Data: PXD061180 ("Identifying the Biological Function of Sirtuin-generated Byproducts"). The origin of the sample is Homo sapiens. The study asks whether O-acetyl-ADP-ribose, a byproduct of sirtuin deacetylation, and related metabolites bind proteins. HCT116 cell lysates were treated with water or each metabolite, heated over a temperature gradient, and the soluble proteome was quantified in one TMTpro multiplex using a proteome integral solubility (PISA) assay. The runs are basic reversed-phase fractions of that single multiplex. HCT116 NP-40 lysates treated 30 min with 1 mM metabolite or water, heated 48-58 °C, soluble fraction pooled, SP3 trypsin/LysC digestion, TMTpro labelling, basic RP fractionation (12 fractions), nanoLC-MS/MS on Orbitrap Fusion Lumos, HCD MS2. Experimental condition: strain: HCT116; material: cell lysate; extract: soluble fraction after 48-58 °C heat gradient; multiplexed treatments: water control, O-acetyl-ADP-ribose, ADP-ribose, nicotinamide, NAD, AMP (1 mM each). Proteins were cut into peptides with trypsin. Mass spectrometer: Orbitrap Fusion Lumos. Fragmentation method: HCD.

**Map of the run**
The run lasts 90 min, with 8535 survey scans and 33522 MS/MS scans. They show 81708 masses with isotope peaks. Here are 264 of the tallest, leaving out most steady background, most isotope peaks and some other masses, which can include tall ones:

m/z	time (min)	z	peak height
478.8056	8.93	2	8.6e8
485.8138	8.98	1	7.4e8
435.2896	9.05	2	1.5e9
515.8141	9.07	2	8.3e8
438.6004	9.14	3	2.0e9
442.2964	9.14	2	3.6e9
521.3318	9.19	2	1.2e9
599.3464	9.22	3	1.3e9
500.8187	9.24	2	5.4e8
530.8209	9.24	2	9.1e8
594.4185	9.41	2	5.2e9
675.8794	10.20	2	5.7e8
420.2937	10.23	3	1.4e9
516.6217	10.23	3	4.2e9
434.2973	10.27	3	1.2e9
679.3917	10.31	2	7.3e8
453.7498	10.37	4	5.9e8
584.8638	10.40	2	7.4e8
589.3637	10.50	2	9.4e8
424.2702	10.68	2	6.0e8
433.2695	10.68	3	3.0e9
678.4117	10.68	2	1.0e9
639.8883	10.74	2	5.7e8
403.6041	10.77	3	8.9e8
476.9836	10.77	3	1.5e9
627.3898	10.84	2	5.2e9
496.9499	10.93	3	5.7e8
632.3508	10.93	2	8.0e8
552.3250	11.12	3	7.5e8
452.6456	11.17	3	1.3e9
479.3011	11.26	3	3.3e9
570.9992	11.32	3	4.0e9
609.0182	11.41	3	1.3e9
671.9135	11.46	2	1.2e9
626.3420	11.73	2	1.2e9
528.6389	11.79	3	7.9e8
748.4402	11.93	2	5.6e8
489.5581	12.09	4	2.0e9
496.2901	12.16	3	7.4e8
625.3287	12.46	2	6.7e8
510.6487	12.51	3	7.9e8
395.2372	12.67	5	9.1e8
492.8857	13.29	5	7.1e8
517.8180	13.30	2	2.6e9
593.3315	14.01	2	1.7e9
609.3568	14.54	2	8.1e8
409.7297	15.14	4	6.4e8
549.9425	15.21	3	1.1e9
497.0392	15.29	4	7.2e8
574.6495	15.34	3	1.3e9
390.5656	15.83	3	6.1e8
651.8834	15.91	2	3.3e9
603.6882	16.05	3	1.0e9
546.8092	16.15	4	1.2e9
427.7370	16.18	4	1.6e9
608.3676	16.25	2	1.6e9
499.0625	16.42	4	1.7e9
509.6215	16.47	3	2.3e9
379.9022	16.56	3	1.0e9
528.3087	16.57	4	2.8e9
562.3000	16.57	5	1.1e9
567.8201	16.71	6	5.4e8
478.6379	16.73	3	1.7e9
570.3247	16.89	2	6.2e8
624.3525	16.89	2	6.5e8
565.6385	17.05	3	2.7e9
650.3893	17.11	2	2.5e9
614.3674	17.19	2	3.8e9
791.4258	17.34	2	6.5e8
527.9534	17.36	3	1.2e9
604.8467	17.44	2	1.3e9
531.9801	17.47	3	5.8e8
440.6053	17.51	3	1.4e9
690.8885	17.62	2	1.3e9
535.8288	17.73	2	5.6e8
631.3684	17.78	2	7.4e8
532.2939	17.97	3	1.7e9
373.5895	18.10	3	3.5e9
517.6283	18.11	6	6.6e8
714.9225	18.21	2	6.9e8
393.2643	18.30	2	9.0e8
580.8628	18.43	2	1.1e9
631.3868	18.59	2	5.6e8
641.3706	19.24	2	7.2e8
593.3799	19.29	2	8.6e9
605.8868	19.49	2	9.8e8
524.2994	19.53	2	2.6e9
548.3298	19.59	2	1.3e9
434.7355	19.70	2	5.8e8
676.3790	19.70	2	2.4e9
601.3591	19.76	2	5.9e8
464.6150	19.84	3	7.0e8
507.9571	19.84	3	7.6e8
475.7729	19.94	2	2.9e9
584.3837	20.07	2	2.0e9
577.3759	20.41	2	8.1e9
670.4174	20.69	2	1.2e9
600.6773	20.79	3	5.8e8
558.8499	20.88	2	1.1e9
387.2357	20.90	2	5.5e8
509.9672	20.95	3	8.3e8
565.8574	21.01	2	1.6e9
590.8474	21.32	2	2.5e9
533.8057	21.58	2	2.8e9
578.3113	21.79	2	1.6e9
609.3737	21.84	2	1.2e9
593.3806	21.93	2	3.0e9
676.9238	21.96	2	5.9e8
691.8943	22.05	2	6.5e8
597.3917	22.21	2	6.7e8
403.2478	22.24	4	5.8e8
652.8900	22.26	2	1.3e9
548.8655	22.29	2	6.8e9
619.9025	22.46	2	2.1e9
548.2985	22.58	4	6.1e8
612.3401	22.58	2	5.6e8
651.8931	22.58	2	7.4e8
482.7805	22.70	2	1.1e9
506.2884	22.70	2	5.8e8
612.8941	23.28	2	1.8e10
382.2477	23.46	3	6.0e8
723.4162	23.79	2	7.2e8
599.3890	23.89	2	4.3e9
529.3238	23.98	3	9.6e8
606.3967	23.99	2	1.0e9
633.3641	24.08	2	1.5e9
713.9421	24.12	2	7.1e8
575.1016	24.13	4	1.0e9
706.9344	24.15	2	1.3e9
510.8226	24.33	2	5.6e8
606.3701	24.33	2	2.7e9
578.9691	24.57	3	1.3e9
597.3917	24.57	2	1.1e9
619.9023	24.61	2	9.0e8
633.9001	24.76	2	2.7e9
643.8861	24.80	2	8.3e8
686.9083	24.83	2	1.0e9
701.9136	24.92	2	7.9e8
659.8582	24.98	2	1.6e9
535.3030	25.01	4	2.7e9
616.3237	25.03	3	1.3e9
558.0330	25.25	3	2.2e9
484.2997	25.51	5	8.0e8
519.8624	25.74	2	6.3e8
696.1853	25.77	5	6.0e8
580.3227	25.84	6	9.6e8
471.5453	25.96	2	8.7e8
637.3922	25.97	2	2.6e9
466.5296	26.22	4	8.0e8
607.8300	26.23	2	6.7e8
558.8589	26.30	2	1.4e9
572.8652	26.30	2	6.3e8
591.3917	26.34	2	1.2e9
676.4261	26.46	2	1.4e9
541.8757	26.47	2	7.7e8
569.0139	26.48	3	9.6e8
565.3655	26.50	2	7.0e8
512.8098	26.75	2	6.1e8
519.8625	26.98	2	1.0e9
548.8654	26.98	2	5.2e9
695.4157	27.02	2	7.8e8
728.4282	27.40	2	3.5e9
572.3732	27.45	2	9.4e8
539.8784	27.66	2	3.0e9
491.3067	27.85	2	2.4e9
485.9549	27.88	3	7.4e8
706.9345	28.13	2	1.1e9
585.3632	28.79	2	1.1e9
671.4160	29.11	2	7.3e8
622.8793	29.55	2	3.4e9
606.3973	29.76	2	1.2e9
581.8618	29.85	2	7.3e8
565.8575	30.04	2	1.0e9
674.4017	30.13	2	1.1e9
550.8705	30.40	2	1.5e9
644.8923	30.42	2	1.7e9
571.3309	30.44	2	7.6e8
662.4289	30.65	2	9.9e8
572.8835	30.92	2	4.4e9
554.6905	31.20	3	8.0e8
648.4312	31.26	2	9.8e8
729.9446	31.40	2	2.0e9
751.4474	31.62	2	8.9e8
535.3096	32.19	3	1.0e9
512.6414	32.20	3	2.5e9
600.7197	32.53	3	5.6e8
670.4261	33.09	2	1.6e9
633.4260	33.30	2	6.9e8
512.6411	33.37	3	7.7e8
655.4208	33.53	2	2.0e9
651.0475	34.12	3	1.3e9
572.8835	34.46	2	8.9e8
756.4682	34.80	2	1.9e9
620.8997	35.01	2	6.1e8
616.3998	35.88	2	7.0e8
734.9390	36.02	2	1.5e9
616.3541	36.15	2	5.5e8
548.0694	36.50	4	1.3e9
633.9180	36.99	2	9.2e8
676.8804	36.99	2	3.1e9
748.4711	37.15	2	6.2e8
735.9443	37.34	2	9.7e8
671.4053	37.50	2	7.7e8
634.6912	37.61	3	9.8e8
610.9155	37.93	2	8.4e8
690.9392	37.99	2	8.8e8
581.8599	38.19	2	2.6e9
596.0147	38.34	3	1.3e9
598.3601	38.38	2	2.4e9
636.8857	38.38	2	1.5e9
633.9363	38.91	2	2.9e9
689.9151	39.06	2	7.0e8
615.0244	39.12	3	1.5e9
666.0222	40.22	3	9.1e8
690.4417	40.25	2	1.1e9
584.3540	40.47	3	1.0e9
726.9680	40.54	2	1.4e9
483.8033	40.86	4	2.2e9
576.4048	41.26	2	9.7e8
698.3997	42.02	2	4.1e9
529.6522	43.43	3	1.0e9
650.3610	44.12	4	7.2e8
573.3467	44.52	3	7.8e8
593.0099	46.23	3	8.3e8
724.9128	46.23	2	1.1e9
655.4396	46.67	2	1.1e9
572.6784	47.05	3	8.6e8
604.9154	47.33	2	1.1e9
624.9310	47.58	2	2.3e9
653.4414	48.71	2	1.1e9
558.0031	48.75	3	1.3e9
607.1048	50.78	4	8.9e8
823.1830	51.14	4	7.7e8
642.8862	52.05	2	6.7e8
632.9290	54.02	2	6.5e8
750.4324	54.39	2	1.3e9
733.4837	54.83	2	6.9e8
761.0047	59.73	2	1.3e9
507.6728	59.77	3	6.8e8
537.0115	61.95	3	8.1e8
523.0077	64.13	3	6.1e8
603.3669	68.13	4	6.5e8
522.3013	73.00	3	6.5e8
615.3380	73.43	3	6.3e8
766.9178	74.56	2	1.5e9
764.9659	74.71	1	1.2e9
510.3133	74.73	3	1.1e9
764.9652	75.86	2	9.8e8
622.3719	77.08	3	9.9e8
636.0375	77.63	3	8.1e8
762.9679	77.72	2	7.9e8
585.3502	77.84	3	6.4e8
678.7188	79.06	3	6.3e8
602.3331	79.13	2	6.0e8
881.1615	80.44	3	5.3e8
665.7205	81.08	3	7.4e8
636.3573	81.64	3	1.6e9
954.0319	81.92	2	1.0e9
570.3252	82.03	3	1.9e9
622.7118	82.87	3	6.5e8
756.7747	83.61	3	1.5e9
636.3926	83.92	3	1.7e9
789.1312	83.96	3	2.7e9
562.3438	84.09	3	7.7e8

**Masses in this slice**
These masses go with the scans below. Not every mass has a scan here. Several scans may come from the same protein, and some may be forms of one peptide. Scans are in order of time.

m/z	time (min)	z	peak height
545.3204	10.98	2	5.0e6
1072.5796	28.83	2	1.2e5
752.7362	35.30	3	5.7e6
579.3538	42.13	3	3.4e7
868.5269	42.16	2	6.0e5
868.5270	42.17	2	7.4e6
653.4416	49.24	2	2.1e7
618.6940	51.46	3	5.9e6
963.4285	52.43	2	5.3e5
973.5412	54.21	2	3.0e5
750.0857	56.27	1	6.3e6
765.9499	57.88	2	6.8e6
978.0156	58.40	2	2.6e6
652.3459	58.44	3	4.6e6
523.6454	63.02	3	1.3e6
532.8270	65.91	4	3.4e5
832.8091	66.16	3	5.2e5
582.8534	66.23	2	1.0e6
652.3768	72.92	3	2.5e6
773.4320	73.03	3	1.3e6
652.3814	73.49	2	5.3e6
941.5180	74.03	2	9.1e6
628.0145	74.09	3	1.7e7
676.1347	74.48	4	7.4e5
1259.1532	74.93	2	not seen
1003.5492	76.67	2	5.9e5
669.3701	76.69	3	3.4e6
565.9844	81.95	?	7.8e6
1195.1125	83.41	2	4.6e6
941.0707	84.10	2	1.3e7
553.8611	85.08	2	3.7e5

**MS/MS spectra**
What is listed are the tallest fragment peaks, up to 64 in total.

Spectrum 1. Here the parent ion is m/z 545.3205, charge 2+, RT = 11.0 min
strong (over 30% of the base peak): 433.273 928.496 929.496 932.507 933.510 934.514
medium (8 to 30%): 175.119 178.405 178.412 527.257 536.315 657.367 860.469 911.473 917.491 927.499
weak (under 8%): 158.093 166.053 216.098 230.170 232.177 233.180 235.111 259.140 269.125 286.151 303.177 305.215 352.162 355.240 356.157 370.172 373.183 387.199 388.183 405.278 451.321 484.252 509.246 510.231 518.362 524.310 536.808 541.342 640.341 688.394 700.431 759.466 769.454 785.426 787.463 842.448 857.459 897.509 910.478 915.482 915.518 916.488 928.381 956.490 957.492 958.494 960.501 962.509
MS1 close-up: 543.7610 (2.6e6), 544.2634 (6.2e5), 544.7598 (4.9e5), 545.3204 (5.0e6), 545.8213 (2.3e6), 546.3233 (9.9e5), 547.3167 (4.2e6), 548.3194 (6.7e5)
Top hit: [TMTpro]-QLPGSQR - 85%
What each peak is:
ion	m/z
y(1)-NH3	158.093
y(1)	175.119
y(2)-NH3	286.151
y(2)	303.177
tag ion	305.215
int(PGSQ)	370.172
y(3)-NH3	373.183
a(1)	405.278
b(1)	433.273
a(2)	518.362
y(5)-NH3	527.257
p-H2O++	536.315
p-NH3++	536.808
y(6)-NH3	640.341
y(6)	657.367
b(4)	700.431
a(5)	759.466
b(5)-H2O	769.454
b(5)	787.463
b(6)-H2O	897.509
b(6)	915.518

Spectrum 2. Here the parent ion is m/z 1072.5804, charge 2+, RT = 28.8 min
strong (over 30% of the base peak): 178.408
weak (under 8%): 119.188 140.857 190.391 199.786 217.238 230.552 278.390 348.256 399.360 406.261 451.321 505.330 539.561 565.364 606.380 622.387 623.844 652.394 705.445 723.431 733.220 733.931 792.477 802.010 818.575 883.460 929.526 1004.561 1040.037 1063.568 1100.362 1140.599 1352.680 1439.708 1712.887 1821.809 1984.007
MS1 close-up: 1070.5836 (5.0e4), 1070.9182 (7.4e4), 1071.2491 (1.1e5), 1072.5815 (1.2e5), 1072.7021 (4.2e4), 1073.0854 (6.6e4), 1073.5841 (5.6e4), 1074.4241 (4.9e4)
Top hit: [TMTpro]-TVTVSPDGSLC[Carbamidomethyl]ASGGK[TMTpro] - 99%
What each peak is:
ion	m/z
b(1)	406.261
y(1)	451.321
b(2)	505.330
y(3)	565.364
b(3)	606.380
y(4)	652.394
b(4)	705.445
y(5)	723.431
b(5)	792.477
y(6)	883.460
b(7)	1004.561
p-H2O++	1063.568
y(9)	1140.599
y(11)	1352.680
y(12)	1439.708

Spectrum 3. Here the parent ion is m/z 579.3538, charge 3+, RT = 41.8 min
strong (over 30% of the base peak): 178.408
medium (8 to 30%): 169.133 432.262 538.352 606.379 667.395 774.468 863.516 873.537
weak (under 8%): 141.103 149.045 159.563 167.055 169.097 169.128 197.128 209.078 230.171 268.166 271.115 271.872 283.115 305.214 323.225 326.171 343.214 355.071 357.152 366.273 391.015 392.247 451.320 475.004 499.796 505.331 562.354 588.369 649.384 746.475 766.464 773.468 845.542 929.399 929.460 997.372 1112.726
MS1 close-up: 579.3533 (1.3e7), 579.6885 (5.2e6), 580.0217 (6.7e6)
Top hit: [TMTpro]-SLTPAVPVESK[TMTpro] - 99%
What each peak is:
ion	m/z
int(PA-CO)	141.103
int(PA)	169.097
int(VP-CO)	169.133
int(VP)	197.128
int(PAV)	268.166
tag ion	305.214
int(PVE)	326.171
b(1)	392.247
y(5)++	432.262
y(1)	451.320
b(2)	505.331
y(2)	538.352
b(3)-H2O	588.369
b(3)	606.379
y(3)-H2O	649.384
y(3)	667.395
a(5)	746.475
y(4)	766.464
b(5)	774.468
a(6)	845.542
y(5)	863.516
b(6)	873.537

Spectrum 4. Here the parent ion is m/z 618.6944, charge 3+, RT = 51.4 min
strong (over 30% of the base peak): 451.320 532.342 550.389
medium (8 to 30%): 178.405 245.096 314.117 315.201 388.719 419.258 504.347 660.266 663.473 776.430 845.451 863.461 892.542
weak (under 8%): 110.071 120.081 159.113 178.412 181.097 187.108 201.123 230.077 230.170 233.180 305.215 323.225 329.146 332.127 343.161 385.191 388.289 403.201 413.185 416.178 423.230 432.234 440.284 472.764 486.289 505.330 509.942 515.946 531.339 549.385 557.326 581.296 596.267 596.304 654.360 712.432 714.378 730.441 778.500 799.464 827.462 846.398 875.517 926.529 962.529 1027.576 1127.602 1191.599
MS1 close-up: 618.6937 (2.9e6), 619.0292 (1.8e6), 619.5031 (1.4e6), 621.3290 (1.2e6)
Top hit: [TMTpro]-NIPM[Oxidation]SVNDIVK[TMTpro] - 99%
What each peak is:
ion	m/z
int(SV-CO)	159.113
int(SV)	187.108
int(ND)	230.077
int(PM[Oxidation])	245.096
tag ion	305.215
int(PM[Oxidation]S-H2O)	314.117
int(VND)	329.146
int(PM[Oxidation]S)	332.127
int(NDI)	343.161
int(SVND)	416.178
b(1)	419.258
y(1)	451.320
a(2)	504.347
b(2)	532.342
y(2)	550.389
int(PM[Oxidation]SVND)	660.266
y(3)	663.473
b(4)-CH4SO	712.432
b(4)	776.430
y(4)	778.500
b(5)-CH4SO	799.464
b(5)-H2O	845.451
b(5)	863.461
y(5)-NH3	875.517
y(5)	892.542
b(6)	962.529
b(8)-CH4SO	1127.602
b(8)	1191.599

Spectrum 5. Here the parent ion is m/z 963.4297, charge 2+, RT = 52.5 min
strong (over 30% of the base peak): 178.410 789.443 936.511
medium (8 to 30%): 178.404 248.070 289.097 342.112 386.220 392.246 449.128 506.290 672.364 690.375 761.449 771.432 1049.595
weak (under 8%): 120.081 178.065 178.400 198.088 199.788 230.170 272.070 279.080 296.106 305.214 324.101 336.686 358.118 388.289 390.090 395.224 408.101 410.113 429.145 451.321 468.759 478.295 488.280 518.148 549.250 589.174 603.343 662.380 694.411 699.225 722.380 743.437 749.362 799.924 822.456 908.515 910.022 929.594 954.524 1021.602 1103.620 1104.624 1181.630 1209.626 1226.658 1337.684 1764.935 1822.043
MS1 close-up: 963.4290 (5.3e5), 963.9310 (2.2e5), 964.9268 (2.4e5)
Top hit: [TMTpro]-SNPSVFLC[Carbamidomethyl]QC[Carbamidomethyl]SC[Carbamidomethyl]Y - 99%
What each peak is:
ion	m/z
F immonium	120.081
int(C[Carbamidomethyl]S)	248.070
int(C[Carbamidomethyl]Q)	289.097
tag ion	305.214
y(2)-H2O	324.101
y(2)	342.112
int(C[Carbamidomethyl]SC[Carbamidomethyl]-H2O)	390.090
b(1)	392.246
int(C[Carbamidomethyl]SC[Carbamidomethyl])	408.101
y(3)	429.145
int(C[Carbamidomethyl]QC[Carbamidomethyl])	449.128
a(2)	478.295
b(2)-H2O	488.280
b(2)	506.290
int(FLC[Carbamidomethyl]Q)	549.250
y(4)	589.174
b(3)	603.343
a(4)	662.380
b(4)-H2O	672.364
b(4)	690.375
y(5)-H2O	699.225
a(5)	761.449
b(5)-H2O	771.432
b(5)	789.443
a(6)	908.515
b(6)	936.511
a(7)	1021.602
b(7)	1049.595
a(8)	1181.630
b(8)	1209.626
b(9)	1337.684

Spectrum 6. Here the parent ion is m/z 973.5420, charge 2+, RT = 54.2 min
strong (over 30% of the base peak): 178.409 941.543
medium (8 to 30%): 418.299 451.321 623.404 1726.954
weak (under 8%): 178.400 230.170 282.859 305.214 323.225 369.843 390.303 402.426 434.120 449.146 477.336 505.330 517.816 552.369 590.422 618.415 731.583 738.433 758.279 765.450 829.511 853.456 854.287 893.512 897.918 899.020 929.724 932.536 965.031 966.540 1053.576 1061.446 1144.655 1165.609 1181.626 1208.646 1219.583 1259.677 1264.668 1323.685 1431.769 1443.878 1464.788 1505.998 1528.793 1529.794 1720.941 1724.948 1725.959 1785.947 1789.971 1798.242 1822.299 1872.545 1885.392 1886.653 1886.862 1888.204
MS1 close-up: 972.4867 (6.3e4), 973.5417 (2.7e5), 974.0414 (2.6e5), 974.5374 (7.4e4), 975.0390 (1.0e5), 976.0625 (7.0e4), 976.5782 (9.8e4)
Top hit: [TMTpro]-LSLM[Oxidation]QSLDDATK[TMTpro] - 99%
What each peak is:
ion	m/z
tag ion	305.214
a(1)	390.303
b(1)	418.299
y(1)	451.321
a(2)	477.336
b(2)	505.330
y(2)	552.369
a(3)	590.422
b(3)	618.415
y(3)	623.404
y(4)	738.433
b(4)	765.450
b(5)-CH4SO	829.511
y(5)	853.456
b(5)	893.512
p-CH4SO++	941.543
p-NH3++	965.031
y(6)	966.540
y(7)	1053.576
b(8)-CH4SO	1144.655
y(8)	1181.626
b(8)	1208.646
b(9)-CH4SO	1259.677
y(9)-CH4SO	1264.668
b(9)	1323.685
b(11)-CH4SO	1431.769
y(11)-CH4SO	1464.788
y(11)	1528.793
y(11) isotope	1529.794

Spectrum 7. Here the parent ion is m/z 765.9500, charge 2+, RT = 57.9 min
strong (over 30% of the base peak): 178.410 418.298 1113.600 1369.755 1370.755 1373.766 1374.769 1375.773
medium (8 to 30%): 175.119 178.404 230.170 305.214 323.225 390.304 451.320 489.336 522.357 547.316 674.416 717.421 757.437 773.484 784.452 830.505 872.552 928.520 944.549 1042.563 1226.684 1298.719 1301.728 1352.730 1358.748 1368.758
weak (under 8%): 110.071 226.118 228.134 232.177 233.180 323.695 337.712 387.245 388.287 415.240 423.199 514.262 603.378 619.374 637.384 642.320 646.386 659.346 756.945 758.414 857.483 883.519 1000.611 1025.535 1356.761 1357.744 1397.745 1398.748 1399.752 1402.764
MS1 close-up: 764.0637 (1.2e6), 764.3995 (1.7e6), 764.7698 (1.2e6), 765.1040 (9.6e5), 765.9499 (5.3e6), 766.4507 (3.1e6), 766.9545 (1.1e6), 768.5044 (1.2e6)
Top hit: [TMTpro]-IANAVVQNLER - 99%
What each peak is:
ion	m/z
y(1)	175.119
tag ion	305.214
a(1)	390.304
b(1)	418.298
b(2)	489.336
y(4)-NH3	514.262
b(3)	603.378
y(5)-NH3	642.320
y(5)	659.346
b(4)	674.416
p-H2O++	756.945
p-NH3++	757.437
y(6)	758.414
b(5)	773.484
y(7)	857.483
b(6)	872.552
y(8)	928.520
b(7)	1000.611
y(9)-NH3	1025.535
y(9)	1042.563
y(10)	1113.600

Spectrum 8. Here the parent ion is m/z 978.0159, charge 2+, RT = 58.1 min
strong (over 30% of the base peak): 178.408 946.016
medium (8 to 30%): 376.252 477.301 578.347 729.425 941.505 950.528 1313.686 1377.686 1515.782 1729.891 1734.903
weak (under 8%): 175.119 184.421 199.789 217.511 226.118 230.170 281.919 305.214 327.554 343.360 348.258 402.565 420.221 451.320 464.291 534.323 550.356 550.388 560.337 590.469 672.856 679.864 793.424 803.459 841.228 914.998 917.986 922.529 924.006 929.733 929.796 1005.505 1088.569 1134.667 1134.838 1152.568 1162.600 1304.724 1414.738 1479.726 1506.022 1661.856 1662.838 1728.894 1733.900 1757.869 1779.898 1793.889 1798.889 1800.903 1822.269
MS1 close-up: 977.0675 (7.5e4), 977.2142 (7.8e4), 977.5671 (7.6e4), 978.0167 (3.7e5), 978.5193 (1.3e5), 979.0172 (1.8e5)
Top hit: [TMTpro]-ATTPQFPDM[Oxidation]ILSASR - 99%
What each peak is:
ion	m/z
y(1)	175.119
tag ion	305.214
a(1)	348.258
b(1)	376.252
y(4)	420.221
b(2)	477.301
a(3)	550.356
b(3)-H2O	560.337
b(3)	578.347
y(7)-CH4SO	729.425
y(7)	793.424
b(5)	803.459
a(6)	922.529
y(9)-CH4SO	941.505
p-CH4SO++	946.016
b(6)	950.528
y(9)	1005.505
y(10)-CH4SO	1088.569
y(10)	1152.568
b(8)	1162.600
y(12)-CH4SO	1313.686
y(12)	1377.686
y(13)-CH4SO	1414.738
y(14)-CH4SO	1515.782

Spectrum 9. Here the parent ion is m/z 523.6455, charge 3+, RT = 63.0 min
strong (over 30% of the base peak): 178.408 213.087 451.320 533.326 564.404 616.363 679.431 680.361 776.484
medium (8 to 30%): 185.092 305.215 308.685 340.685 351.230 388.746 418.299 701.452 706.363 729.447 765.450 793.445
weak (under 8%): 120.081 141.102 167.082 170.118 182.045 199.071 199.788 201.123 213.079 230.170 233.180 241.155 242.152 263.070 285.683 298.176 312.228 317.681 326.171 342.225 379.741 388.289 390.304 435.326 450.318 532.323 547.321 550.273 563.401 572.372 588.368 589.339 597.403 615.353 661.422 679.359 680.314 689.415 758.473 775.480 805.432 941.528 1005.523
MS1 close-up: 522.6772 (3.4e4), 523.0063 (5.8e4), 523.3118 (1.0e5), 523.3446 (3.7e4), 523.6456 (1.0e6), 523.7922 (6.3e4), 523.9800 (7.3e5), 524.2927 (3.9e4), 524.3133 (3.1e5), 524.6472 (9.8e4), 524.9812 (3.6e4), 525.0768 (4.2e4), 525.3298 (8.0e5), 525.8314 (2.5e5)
Top hit: [TMTpro]-LDM[Oxidation]IPDLK[TMTpro] - 99%
What each peak is:
ion	m/z
int(PD-CO)	185.092
int(PD)	213.087
int(DM[Oxidation])	263.070
tag ion	305.215
int(IPD)	326.171
y(4)-H2O++	379.741
y(4)++	388.746
a(1)	390.304
b(1)	418.299
y(1)	451.320
b(2)	533.326
y(2)	564.404
b(3)-CH4SO	616.363
y(3)-H2O	661.422
y(3)	679.431
b(3)	680.361
b(4)-CH4SO	729.447
y(4)-H2O	758.473
a(4)	765.450
y(4)	776.484
b(4)	793.445
b(6)-CH4SO	941.528
b(6)	1005.523

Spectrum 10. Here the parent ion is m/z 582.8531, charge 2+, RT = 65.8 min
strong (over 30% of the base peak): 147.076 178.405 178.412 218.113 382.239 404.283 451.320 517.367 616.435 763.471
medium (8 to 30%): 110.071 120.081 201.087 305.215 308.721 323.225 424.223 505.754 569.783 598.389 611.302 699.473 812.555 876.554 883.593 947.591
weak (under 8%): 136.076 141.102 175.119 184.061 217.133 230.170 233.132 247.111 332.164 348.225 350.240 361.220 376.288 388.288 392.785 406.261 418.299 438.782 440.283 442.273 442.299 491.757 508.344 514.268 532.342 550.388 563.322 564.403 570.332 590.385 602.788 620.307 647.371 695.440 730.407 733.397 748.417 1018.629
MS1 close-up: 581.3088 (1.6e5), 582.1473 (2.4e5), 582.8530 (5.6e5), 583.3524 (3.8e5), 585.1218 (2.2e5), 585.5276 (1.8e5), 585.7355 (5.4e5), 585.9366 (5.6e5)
Top hit: [TMTpro]-VLVM[Oxidation]LAAQ - 99%
What each peak is:
ion	m/z
y(1)	147.076
y(2)-NH3	201.087
y(2)	218.113
int(VM[Oxidation])	247.111
tag ion	305.215
int(M[Oxidation]LA)	332.164
a(1)	376.288
b(1)	404.283
b(2)	517.367
b(3)	616.435
b(4)-CH4SO	699.473
b(4)	763.471
b(5)-CH4SO	812.555
b(5)	876.554
b(6)-CH4SO	883.593
b(6)	947.591
b(7)	1018.629

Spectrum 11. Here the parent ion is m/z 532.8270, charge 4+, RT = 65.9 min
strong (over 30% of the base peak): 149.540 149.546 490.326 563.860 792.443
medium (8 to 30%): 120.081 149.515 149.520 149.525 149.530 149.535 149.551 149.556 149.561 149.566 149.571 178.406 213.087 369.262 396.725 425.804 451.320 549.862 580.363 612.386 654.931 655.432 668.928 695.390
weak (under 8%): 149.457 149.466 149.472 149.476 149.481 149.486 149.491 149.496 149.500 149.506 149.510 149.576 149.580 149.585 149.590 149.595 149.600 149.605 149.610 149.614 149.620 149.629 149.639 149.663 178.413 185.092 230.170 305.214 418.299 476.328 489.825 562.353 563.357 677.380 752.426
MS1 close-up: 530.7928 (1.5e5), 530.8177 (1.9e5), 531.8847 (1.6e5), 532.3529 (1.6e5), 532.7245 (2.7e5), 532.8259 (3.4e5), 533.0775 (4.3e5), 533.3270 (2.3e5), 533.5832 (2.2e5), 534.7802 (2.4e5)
Top hit: [TMTpro]-K[TMTpro]IEFPLPDEK[TMTpro] - 99%
What each peak is:
ion	m/z
F immonium	120.081
int(PD-CO)	185.092
int(PD)	213.087
tag ion	305.214
b(1)++	369.262
y(4)++	396.725
b(2)++	425.804
y(1)	451.320
b(3)++	490.326
y(2)-H2O	562.353
b(4)++	563.860
y(2)	580.363
b(5)++	612.386
b(6)++	668.928
y(3)-H2O	677.380
y(3)	695.390
y(4)	792.443

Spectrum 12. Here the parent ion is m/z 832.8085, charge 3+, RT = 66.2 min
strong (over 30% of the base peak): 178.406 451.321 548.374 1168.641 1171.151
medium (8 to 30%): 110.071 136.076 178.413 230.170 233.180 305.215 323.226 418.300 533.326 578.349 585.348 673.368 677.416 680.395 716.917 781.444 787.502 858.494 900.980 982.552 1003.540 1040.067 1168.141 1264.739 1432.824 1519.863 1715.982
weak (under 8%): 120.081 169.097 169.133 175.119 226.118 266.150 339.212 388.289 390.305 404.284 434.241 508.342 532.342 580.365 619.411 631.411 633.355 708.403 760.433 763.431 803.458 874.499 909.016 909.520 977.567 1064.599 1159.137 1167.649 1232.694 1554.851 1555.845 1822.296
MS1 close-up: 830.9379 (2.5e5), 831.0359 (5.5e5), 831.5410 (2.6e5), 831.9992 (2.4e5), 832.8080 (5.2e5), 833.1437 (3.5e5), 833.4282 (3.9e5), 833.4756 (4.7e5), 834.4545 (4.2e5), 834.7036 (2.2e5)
Top hit: [TMTpro]-IDFTPVSPAPSPTR[Methyl]GFGK[TMTpro] - 80%
What each peak is:
ion	m/z
F immonium	120.081
int(PAP)	266.150
tag ion	305.215
a(1)	390.305
b(1)	418.300
y(1)	451.321
y(2)	508.342
b(2)	533.326
b(3)	680.395
y(11)-NH3++	708.403
y(11)++	716.917
y(12)++	760.433
b(4)-H2O	763.431
b(4)	781.444
y(14)++	858.494
y(15)++	909.016
y(15)++ isotope	909.520
b(6)	977.567
y(16)++	982.552
y(17)++	1040.067
b(7)	1064.599
b(9)	1232.694
y(9)	1264.739
y(11)	1432.824
y(12)	1519.863
y(14)	1715.982

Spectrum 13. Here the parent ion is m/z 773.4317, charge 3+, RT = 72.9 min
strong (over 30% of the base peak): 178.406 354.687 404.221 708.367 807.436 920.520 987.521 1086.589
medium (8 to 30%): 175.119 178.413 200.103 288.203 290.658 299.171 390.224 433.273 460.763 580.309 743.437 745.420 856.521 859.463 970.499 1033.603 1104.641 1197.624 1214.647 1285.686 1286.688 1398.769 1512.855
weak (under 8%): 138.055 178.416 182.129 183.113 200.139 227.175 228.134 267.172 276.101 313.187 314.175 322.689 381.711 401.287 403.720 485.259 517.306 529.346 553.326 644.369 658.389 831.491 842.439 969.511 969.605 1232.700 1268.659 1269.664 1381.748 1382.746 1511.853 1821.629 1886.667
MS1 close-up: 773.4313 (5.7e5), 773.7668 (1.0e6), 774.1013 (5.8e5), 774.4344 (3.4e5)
Top hit: [TMTpro]-QM[Oxidation]QVLLAQVQNSEQLLR - 99%
What each peak is:
ion	m/z
y(1)	175.119
int(AQ)	200.103
int(QV-CO)	200.139
int(LL)	227.175
int(QV)	228.134
int(M[Oxidation]Q)	276.101
y(2)	288.203
int(AQV)	299.171
int(LAQ)	313.187
y(3)	401.287
b(1)	433.273
y(8)-H2O++	485.259
y(4)	529.346
b(2)	580.309
b(3)-CH4SO	644.369
y(5)	658.389
b(3)	708.367
b(4)-CH4SO	743.437
y(6)	745.420
b(4)	807.436
y(7)-NH3	842.439
b(5)-CH4SO	856.521
y(7)	859.463
b(5)	920.520
y(8)-H2O	969.511
b(6)-CH4SO	969.605
y(8)-NH3	970.499
y(8)	987.521
b(6)	1033.603
y(9)	1086.589
b(7)	1104.641
y(10)-NH3	1197.624
y(10)	1214.647
b(8)	1232.700
y(11)-NH3	1268.659
y(11)-NH3 isotope	1269.664
y(11)	1285.686
y(11) isotope	1286.688
y(12)-NH3	1381.748
y(12)-NH3 isotope	1382.746
y(12)	1398.769
y(13)	1511.853
y(13) isotope	1512.855

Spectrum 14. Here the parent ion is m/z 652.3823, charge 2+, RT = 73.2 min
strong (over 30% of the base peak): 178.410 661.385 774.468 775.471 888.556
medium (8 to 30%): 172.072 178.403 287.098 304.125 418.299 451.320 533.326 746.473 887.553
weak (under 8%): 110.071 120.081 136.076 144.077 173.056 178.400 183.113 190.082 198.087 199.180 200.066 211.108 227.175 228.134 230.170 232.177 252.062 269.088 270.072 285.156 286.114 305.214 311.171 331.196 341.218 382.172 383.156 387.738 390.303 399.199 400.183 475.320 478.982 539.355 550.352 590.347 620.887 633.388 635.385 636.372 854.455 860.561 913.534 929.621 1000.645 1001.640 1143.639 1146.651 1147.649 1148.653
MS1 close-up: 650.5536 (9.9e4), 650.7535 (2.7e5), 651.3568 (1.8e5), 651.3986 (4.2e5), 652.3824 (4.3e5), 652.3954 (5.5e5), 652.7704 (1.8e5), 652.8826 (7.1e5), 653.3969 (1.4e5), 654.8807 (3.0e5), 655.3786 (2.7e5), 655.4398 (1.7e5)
Top hit: [TMTpro]-LDQILLNGN - 99%
What each peak is:
ion	m/z
y(2)-H2O	172.072
y(2)-NH3	173.056
y(2)	190.082
int(LNG)	285.156
y(3)-H2O	286.114
y(3)-NH3	287.098
y(3)	304.125
tag ion	305.214
int(LLN)	341.218
a(1)	390.303
y(4)-H2O	399.199
y(4)-NH3	400.183
b(1)	418.299
b(2)	533.326
a(3)	633.388
b(3)	661.385
a(4)	746.473
b(4)	774.468
b(5)	887.553
b(6)	1000.645

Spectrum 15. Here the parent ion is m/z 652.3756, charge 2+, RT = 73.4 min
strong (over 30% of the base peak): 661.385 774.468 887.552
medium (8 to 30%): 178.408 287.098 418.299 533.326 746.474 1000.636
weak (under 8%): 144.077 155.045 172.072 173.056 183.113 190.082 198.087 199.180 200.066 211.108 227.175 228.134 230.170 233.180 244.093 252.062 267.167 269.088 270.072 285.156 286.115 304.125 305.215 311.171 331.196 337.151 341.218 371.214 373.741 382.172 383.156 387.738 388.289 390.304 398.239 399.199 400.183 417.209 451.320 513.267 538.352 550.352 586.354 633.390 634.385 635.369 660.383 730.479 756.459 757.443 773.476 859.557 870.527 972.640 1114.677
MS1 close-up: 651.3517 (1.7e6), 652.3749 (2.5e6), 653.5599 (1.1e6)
The same precursor as scan 14 and at about the same time. The peaks in common include scan 14's b(1), b(2), b(3), b(4), b(5), b(6), y(2) and y(3).
Top hit: [TMTpro]-LDQILLNGN - 90%
What each peak is:
ion	m/z
y(2)-H2O	172.072
y(2)-NH3	173.056
y(2)	190.082
int(IL-CO)	199.180
int(IL)	227.175
int(LN)	228.134
int(DQ)	244.093
int(LNG)	285.156
y(3)-H2O	286.115
y(3)-NH3	287.098
y(3)	304.125
tag ion	305.215
int(LLN)	341.218
a(1)	390.304
int(LLNG)	398.239
y(4)-H2O	399.199
y(4)-NH3	400.183
y(4)	417.209
b(1)	418.299
y(5)-NH3	513.267
b(2)	533.326
a(3)	633.390
b(3)	661.385
a(4)	746.474
b(4)-H2O	756.459
b(4)-NH3	757.443
b(4)	774.468
a(5)	859.557
b(5)-NH3	870.527
b(5)	887.552
a(6)	972.640
b(6)	1000.636
b(7)	1114.677

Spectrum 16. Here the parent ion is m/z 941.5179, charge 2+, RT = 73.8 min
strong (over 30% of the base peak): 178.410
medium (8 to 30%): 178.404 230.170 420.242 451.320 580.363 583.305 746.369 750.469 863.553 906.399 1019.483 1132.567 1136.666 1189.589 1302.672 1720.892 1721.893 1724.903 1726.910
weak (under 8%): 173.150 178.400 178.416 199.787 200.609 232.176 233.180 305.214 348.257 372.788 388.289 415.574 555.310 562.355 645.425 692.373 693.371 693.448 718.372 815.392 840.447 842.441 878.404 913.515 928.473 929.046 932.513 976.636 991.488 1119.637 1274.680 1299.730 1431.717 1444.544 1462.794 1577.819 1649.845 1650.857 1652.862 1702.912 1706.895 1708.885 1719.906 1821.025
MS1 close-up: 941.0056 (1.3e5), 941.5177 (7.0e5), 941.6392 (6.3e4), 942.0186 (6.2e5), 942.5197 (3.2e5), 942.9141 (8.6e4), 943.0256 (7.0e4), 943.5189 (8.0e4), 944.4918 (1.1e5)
Top hit: [TMTpro]-DYYC[Carbamidomethyl]ILGIEK[TMTpro] - 99%
What each peak is:
ion	m/z
tag ion	305.214
b(1)	420.242
y(1)	451.320
a(2)	555.310
y(2)-H2O	562.355
y(2)	580.363
b(2)	583.305
y(3)	693.448
a(3)	718.372
b(3)	746.369
y(4)	750.469
y(5)	863.553
a(4)	878.404
b(4)	906.399
p-H2O++	932.513
y(6)	976.636
a(5)	991.488
b(5)	1019.483
y(7)-NH3	1119.637
b(6)	1132.567
y(7)	1136.666
b(7)	1189.589
a(8)	1274.680
y(8)	1299.730
b(8)	1302.672
b(9)	1431.717
y(9)	1462.794

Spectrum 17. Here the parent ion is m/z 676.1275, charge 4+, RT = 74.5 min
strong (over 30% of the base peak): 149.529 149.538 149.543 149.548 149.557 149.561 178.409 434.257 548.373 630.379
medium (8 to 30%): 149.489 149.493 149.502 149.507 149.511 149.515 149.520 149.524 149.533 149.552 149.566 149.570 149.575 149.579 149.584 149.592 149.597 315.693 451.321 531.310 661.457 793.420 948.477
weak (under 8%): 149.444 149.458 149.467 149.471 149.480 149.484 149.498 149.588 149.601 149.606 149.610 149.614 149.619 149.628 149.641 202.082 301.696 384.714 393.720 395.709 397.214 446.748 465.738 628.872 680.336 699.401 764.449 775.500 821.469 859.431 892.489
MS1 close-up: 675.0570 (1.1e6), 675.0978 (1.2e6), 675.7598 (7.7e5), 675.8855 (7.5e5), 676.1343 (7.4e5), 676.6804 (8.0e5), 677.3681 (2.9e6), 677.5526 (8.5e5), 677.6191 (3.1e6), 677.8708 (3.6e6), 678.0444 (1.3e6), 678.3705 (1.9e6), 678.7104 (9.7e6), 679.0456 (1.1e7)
Top hit: [TMTpro]-EPVC[Carbamidomethyl]SALNSAILETHNLPK[TMTpro] - 90%
What each peak is:
ion	m/z
b(1)	434.257
y(1)	451.321
b(2)	531.310
y(2)	548.373
b(3)	630.379
y(3)	661.457
y(4)	775.500
b(5)-H2O	859.431
b(6)	948.477

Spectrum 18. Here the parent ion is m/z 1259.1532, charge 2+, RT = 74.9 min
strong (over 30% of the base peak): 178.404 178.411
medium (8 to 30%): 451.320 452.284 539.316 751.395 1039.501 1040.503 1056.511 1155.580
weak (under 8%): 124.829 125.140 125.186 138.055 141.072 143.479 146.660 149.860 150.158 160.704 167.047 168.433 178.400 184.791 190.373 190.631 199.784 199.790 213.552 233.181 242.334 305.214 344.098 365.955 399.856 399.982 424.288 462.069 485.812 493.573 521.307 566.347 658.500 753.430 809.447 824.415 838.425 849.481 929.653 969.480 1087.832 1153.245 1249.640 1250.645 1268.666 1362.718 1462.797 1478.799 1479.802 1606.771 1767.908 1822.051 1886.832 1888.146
Top hit: [TMTpro]-FSPN[Deamidated]SSNPIIVSC[Carbamidomethyl]GWDK[TMTpro] - 95%
What each peak is:
ion	m/z
tag ion	305.214
a(1)	424.288
y(1)	451.320
b(1)	452.284
b(2)-H2O	521.307
b(2)	539.316
y(2)	566.347
b(4)	751.395
y(4)	809.447
b(5)	838.425
y(5)	969.480
b(7)	1039.501
b(7) isotope	1040.503
y(6)	1056.511
y(7)	1155.580
b(9)	1249.640
p-NH3++	1250.645
y(8)	1268.666
b(10)	1362.718
y(10)	1478.799
y(10) isotope	1479.802

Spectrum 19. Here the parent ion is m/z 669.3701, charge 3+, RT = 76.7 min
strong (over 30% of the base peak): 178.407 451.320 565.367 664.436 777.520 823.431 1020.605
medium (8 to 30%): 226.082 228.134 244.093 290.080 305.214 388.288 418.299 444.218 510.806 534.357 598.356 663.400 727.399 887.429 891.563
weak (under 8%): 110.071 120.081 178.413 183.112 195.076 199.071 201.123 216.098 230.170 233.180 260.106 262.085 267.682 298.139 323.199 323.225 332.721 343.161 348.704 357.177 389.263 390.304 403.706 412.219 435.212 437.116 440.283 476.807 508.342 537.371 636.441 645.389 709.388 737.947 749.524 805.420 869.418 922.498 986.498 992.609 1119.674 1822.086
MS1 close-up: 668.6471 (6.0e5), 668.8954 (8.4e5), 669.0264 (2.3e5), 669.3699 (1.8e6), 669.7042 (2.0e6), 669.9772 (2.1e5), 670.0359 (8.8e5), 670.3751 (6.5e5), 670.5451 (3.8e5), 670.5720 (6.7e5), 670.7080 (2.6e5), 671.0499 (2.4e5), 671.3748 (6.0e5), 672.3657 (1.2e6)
Top hit: [TMTpro]-LFVINEVC[Carbamidomethyl]EM[Oxidation]K[TMTpro] - 99%
What each peak is:
ion	m/z
F immonium	120.081
int(NE-CO)	216.098
int(NE-H2O)	226.082
int(IN)	228.134
int(NE)	244.093
int(VC[Carbamidomethyl])	260.106
int(C[Carbamidomethyl]E-CO)	262.085
int(C[Carbamidomethyl]E)	290.080
tag ion	305.214
int(NEV)	343.161
int(INE)	357.177
a(1)	390.304
y(4)-CH4SO++	412.219
b(1)	418.299
y(4)-H2O++	435.212
int(C[Carbamidomethyl]EM[Oxidation])	437.116
y(4)++	444.218
y(1)	451.320
y(2)-CH4SO	534.357
a(2)	537.371
b(2)	565.367
y(2)	598.356
a(3)	636.441
y(3)-CH4SO	663.400
b(3)	664.436
y(3)-H2O	709.388
y(3)	727.399
a(4)	749.524
b(4)	777.520
y(4)-CH4SO	823.431
y(4)-H2O	869.418
y(4)	887.429
b(5)	891.563
y(5)-CH4SO	922.498
y(5)	986.498
a(6)	992.609
b(6)	1020.605
b(7)	1119.674

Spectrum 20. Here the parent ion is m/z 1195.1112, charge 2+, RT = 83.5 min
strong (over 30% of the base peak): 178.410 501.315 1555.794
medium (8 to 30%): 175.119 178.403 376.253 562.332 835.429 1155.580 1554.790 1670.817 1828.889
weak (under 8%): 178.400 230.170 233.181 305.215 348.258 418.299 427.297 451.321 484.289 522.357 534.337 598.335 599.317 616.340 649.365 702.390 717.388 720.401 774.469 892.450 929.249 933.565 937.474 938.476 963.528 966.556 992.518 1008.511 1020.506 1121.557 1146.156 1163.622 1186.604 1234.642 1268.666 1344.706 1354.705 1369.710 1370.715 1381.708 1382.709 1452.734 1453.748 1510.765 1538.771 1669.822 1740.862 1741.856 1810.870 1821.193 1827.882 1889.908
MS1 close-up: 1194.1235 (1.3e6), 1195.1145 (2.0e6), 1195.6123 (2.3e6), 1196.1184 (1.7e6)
Top hit: [TMTpro]-AWSADGQTLFAGYTDNLVR - 99%
What each peak is:
ion	m/z
y(1)	175.119
tag ion	305.215
a(1)	348.258
b(1)	376.253
y(4)-NH3	484.289
y(4)	501.315
a(2)	534.337
b(2)	562.332
y(5)-H2O	598.335
y(5)-NH3	599.317
y(5)	616.340
b(3)	649.365
b(4)-H2O	702.390
y(6)	717.388
b(4)	720.401
b(5)	835.429
b(6)	892.450
y(8)	937.474
y(8) isotope	938.476
a(7)	992.518
y(9)	1008.511
b(7)	1020.506
b(8)	1121.557
y(10)	1155.580
p-NH3++	1186.604
b(9)	1234.642
y(11)	1268.666
y(12)	1369.710
y(12) isotope	1370.715
b(10)	1381.708
b(11)	1452.734
y(14)	1554.790
y(14) isotope	1555.794
y(15)	1669.822
y(16)	1740.862
y(17)-NH3	1810.870
y(17)	1827.882

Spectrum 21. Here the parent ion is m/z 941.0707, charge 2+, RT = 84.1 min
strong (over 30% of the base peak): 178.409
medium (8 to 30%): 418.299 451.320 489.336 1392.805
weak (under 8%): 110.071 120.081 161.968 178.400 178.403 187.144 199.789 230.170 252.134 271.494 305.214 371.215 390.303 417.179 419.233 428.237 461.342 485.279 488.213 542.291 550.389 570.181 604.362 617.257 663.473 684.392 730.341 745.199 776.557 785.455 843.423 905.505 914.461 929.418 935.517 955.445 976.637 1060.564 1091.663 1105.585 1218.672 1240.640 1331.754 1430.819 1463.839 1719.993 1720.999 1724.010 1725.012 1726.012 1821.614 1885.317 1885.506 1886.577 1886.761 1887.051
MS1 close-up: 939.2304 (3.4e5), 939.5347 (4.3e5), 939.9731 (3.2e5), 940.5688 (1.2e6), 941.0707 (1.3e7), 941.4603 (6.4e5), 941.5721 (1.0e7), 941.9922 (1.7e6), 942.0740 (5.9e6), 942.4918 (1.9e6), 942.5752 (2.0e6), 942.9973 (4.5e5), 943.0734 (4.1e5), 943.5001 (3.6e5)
Top hit: [TMTpro]-LAPGFDAELIVK[TMTpro] - 99%
What each peak is:
ion	m/z
F immonium	120.081
tag ion	305.214
a(1)	390.303
int(PGFD)	417.179
b(1)	418.299
y(1)	451.320
a(2)	461.342
int(PGFDA)	488.213
b(2)	489.336
y(2)	550.389
int(PGFDAE)	617.257
y(3)	663.473
y(4)	776.557
b(6)	905.505
y(6)	976.637
y(7)	1091.663
b(8)	1105.585
b(9)	1218.672
b(10)	1331.754
y(10)	1392.805
b(11)	1430.819
y(11)	1463.839

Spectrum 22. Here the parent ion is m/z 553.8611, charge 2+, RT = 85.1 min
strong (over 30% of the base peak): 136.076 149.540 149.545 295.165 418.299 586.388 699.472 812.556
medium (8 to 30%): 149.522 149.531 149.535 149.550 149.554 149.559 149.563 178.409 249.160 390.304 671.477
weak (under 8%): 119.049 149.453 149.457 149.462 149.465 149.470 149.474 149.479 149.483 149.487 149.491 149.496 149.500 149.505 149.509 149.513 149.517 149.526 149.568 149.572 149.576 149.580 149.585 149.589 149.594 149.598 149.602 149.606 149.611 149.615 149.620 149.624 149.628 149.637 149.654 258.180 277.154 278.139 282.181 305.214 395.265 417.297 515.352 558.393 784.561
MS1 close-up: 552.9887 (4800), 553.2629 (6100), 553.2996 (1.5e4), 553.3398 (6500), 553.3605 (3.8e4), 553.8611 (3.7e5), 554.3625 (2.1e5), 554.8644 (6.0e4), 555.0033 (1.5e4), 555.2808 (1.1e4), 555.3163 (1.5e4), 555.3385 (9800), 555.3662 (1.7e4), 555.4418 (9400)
Top hit: [TMTpro]-IPAILYL - 80%
What each peak is:
ion	m/z
Y immonium	136.076
y(2)-H2O	277.154
int(PAI)	282.181
y(2)	295.165
tag ion	305.214
a(1)	390.304
int(PAIL)	395.265
b(1)	418.299
b(2)	515.352
a(3)	558.393
b(3)	586.388
a(4)	671.477
b(4)	699.472
a(5)	784.561
b(5)	812.556

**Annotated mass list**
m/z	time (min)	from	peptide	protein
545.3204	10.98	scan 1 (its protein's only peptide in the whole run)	[TMTpro]-QLPGSQR	SLCO4A1 (rests on one peptide)
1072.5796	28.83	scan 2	[TMTpro]-TVTVSPDGSLC[Carbamidomethyl]ASGGK[TMTpro]	RACK1
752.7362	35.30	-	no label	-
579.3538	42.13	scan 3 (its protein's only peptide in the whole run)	[TMTpro]-SLTPAVPVESK[TMTpro]	CAST (rests on one peptide)
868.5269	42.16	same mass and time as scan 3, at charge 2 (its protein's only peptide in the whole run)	[TMTpro]-SLTPAVPVESK[TMTpro]	CAST (rests on one peptide)
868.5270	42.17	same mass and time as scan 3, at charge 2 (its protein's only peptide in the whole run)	[TMTpro]-SLTPAVPVESK[TMTpro]	CAST (rests on one peptide)
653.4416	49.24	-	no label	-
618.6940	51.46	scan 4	[TMTpro]-NIPM[Oxidation]SVNDIVK[TMTpro]	DNAJB4
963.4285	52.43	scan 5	[TMTpro]-SNPSVFLC[Carbamidomethyl]QC[Carbamidomethyl]SC[Carbamidomethyl]Y	PSMG1
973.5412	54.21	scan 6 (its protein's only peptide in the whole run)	[TMTpro]-LSLM[Oxidation]QSLDDATK[TMTpro]	SASS6 (rests on one peptide)
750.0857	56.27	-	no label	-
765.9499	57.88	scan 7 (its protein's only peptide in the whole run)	[TMTpro]-IANAVVQNLER	PPP6R2 (rests on one peptide)
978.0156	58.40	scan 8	[TMTpro]-ATTPQFPDM[Oxidation]ILSASR	RACK1
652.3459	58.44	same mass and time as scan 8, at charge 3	[TMTpro]-ATTPQFPDM[Oxidation]ILSASR	RACK1
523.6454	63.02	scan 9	[TMTpro]-LDM[Oxidation]IPDLK[TMTpro]	MYOF
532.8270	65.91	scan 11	[TMTpro]-K[TMTpro]IEFPLPDEK[TMTpro]	PSMC1
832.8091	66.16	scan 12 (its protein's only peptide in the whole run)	[TMTpro]-IDFTPVSPAPSPTR[Methyl]GFGK[TMTpro] (uncertain)	PABIR2, if the peptide is right (rests on one peptide)
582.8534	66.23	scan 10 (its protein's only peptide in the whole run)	[TMTpro]-VLVM[Oxidation]LAAQ	TBRG4 (rests on one peptide)
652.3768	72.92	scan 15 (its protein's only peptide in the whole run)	[TMTpro]-LDQILLNGN	LSM5 (rests on one peptide)
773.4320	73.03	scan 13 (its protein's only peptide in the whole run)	[TMTpro]-QM[Oxidation]QVLLAQVQNSEQLLR	RABEP2 (rests on one peptide)
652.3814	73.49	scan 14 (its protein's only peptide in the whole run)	[TMTpro]-LDQILLNGN	LSM5 (rests on one peptide)
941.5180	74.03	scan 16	[TMTpro]-DYYC[Carbamidomethyl]ILGIEK[TMTpro]	DNAJB4
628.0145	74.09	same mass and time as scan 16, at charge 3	[TMTpro]-DYYC[Carbamidomethyl]ILGIEK[TMTpro]	DNAJB4
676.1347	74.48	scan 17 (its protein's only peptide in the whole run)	[TMTpro]-EPVC[Carbamidomethyl]SALNSAILETHNLPK[TMTpro]	RANBP9 (rests on one peptide)
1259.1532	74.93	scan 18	[TMTpro]-FSPN[Deamidated]SSNPIIVSC[Carbamidomethyl]GWDK[TMTpro]	RACK1
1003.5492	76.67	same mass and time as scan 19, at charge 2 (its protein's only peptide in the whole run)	[TMTpro]-LFVINEVC[Carbamidomethyl]EM[Oxidation]K[TMTpro]	BRIX1 (rests on one peptide)
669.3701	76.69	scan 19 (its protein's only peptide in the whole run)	[TMTpro]-LFVINEVC[Carbamidomethyl]EM[Oxidation]K[TMTpro]	BRIX1 (rests on one peptide)
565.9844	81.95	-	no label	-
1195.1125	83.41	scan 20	[TMTpro]-AWSADGQTLFAGYTDNLVR	RACK1
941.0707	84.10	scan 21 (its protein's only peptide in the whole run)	[TMTpro]-LAPGFDAELIVK[TMTpro]	FKBP9 (or a close relative) (rests on one peptide)
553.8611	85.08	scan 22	[TMTpro]-IPAILYL (uncertain)	PSMG1 (or a close relative), if the peptide is right

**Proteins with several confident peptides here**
- Scans 2, 8, 18 and 20: 4 peptides of Small ribosomal subunit protein RACK1 (RACK1, P63244). These scans cover residues 22-36, 156-172, 197-212 and 290-308 of its 317 residues.
- Scans 4 and 16: 2 peptides of DnaJ homolog subfamily B member 4 (DNAJB4, Q9UDY4). These scans cover residues 4-13 and 276-286 of its 337 residues.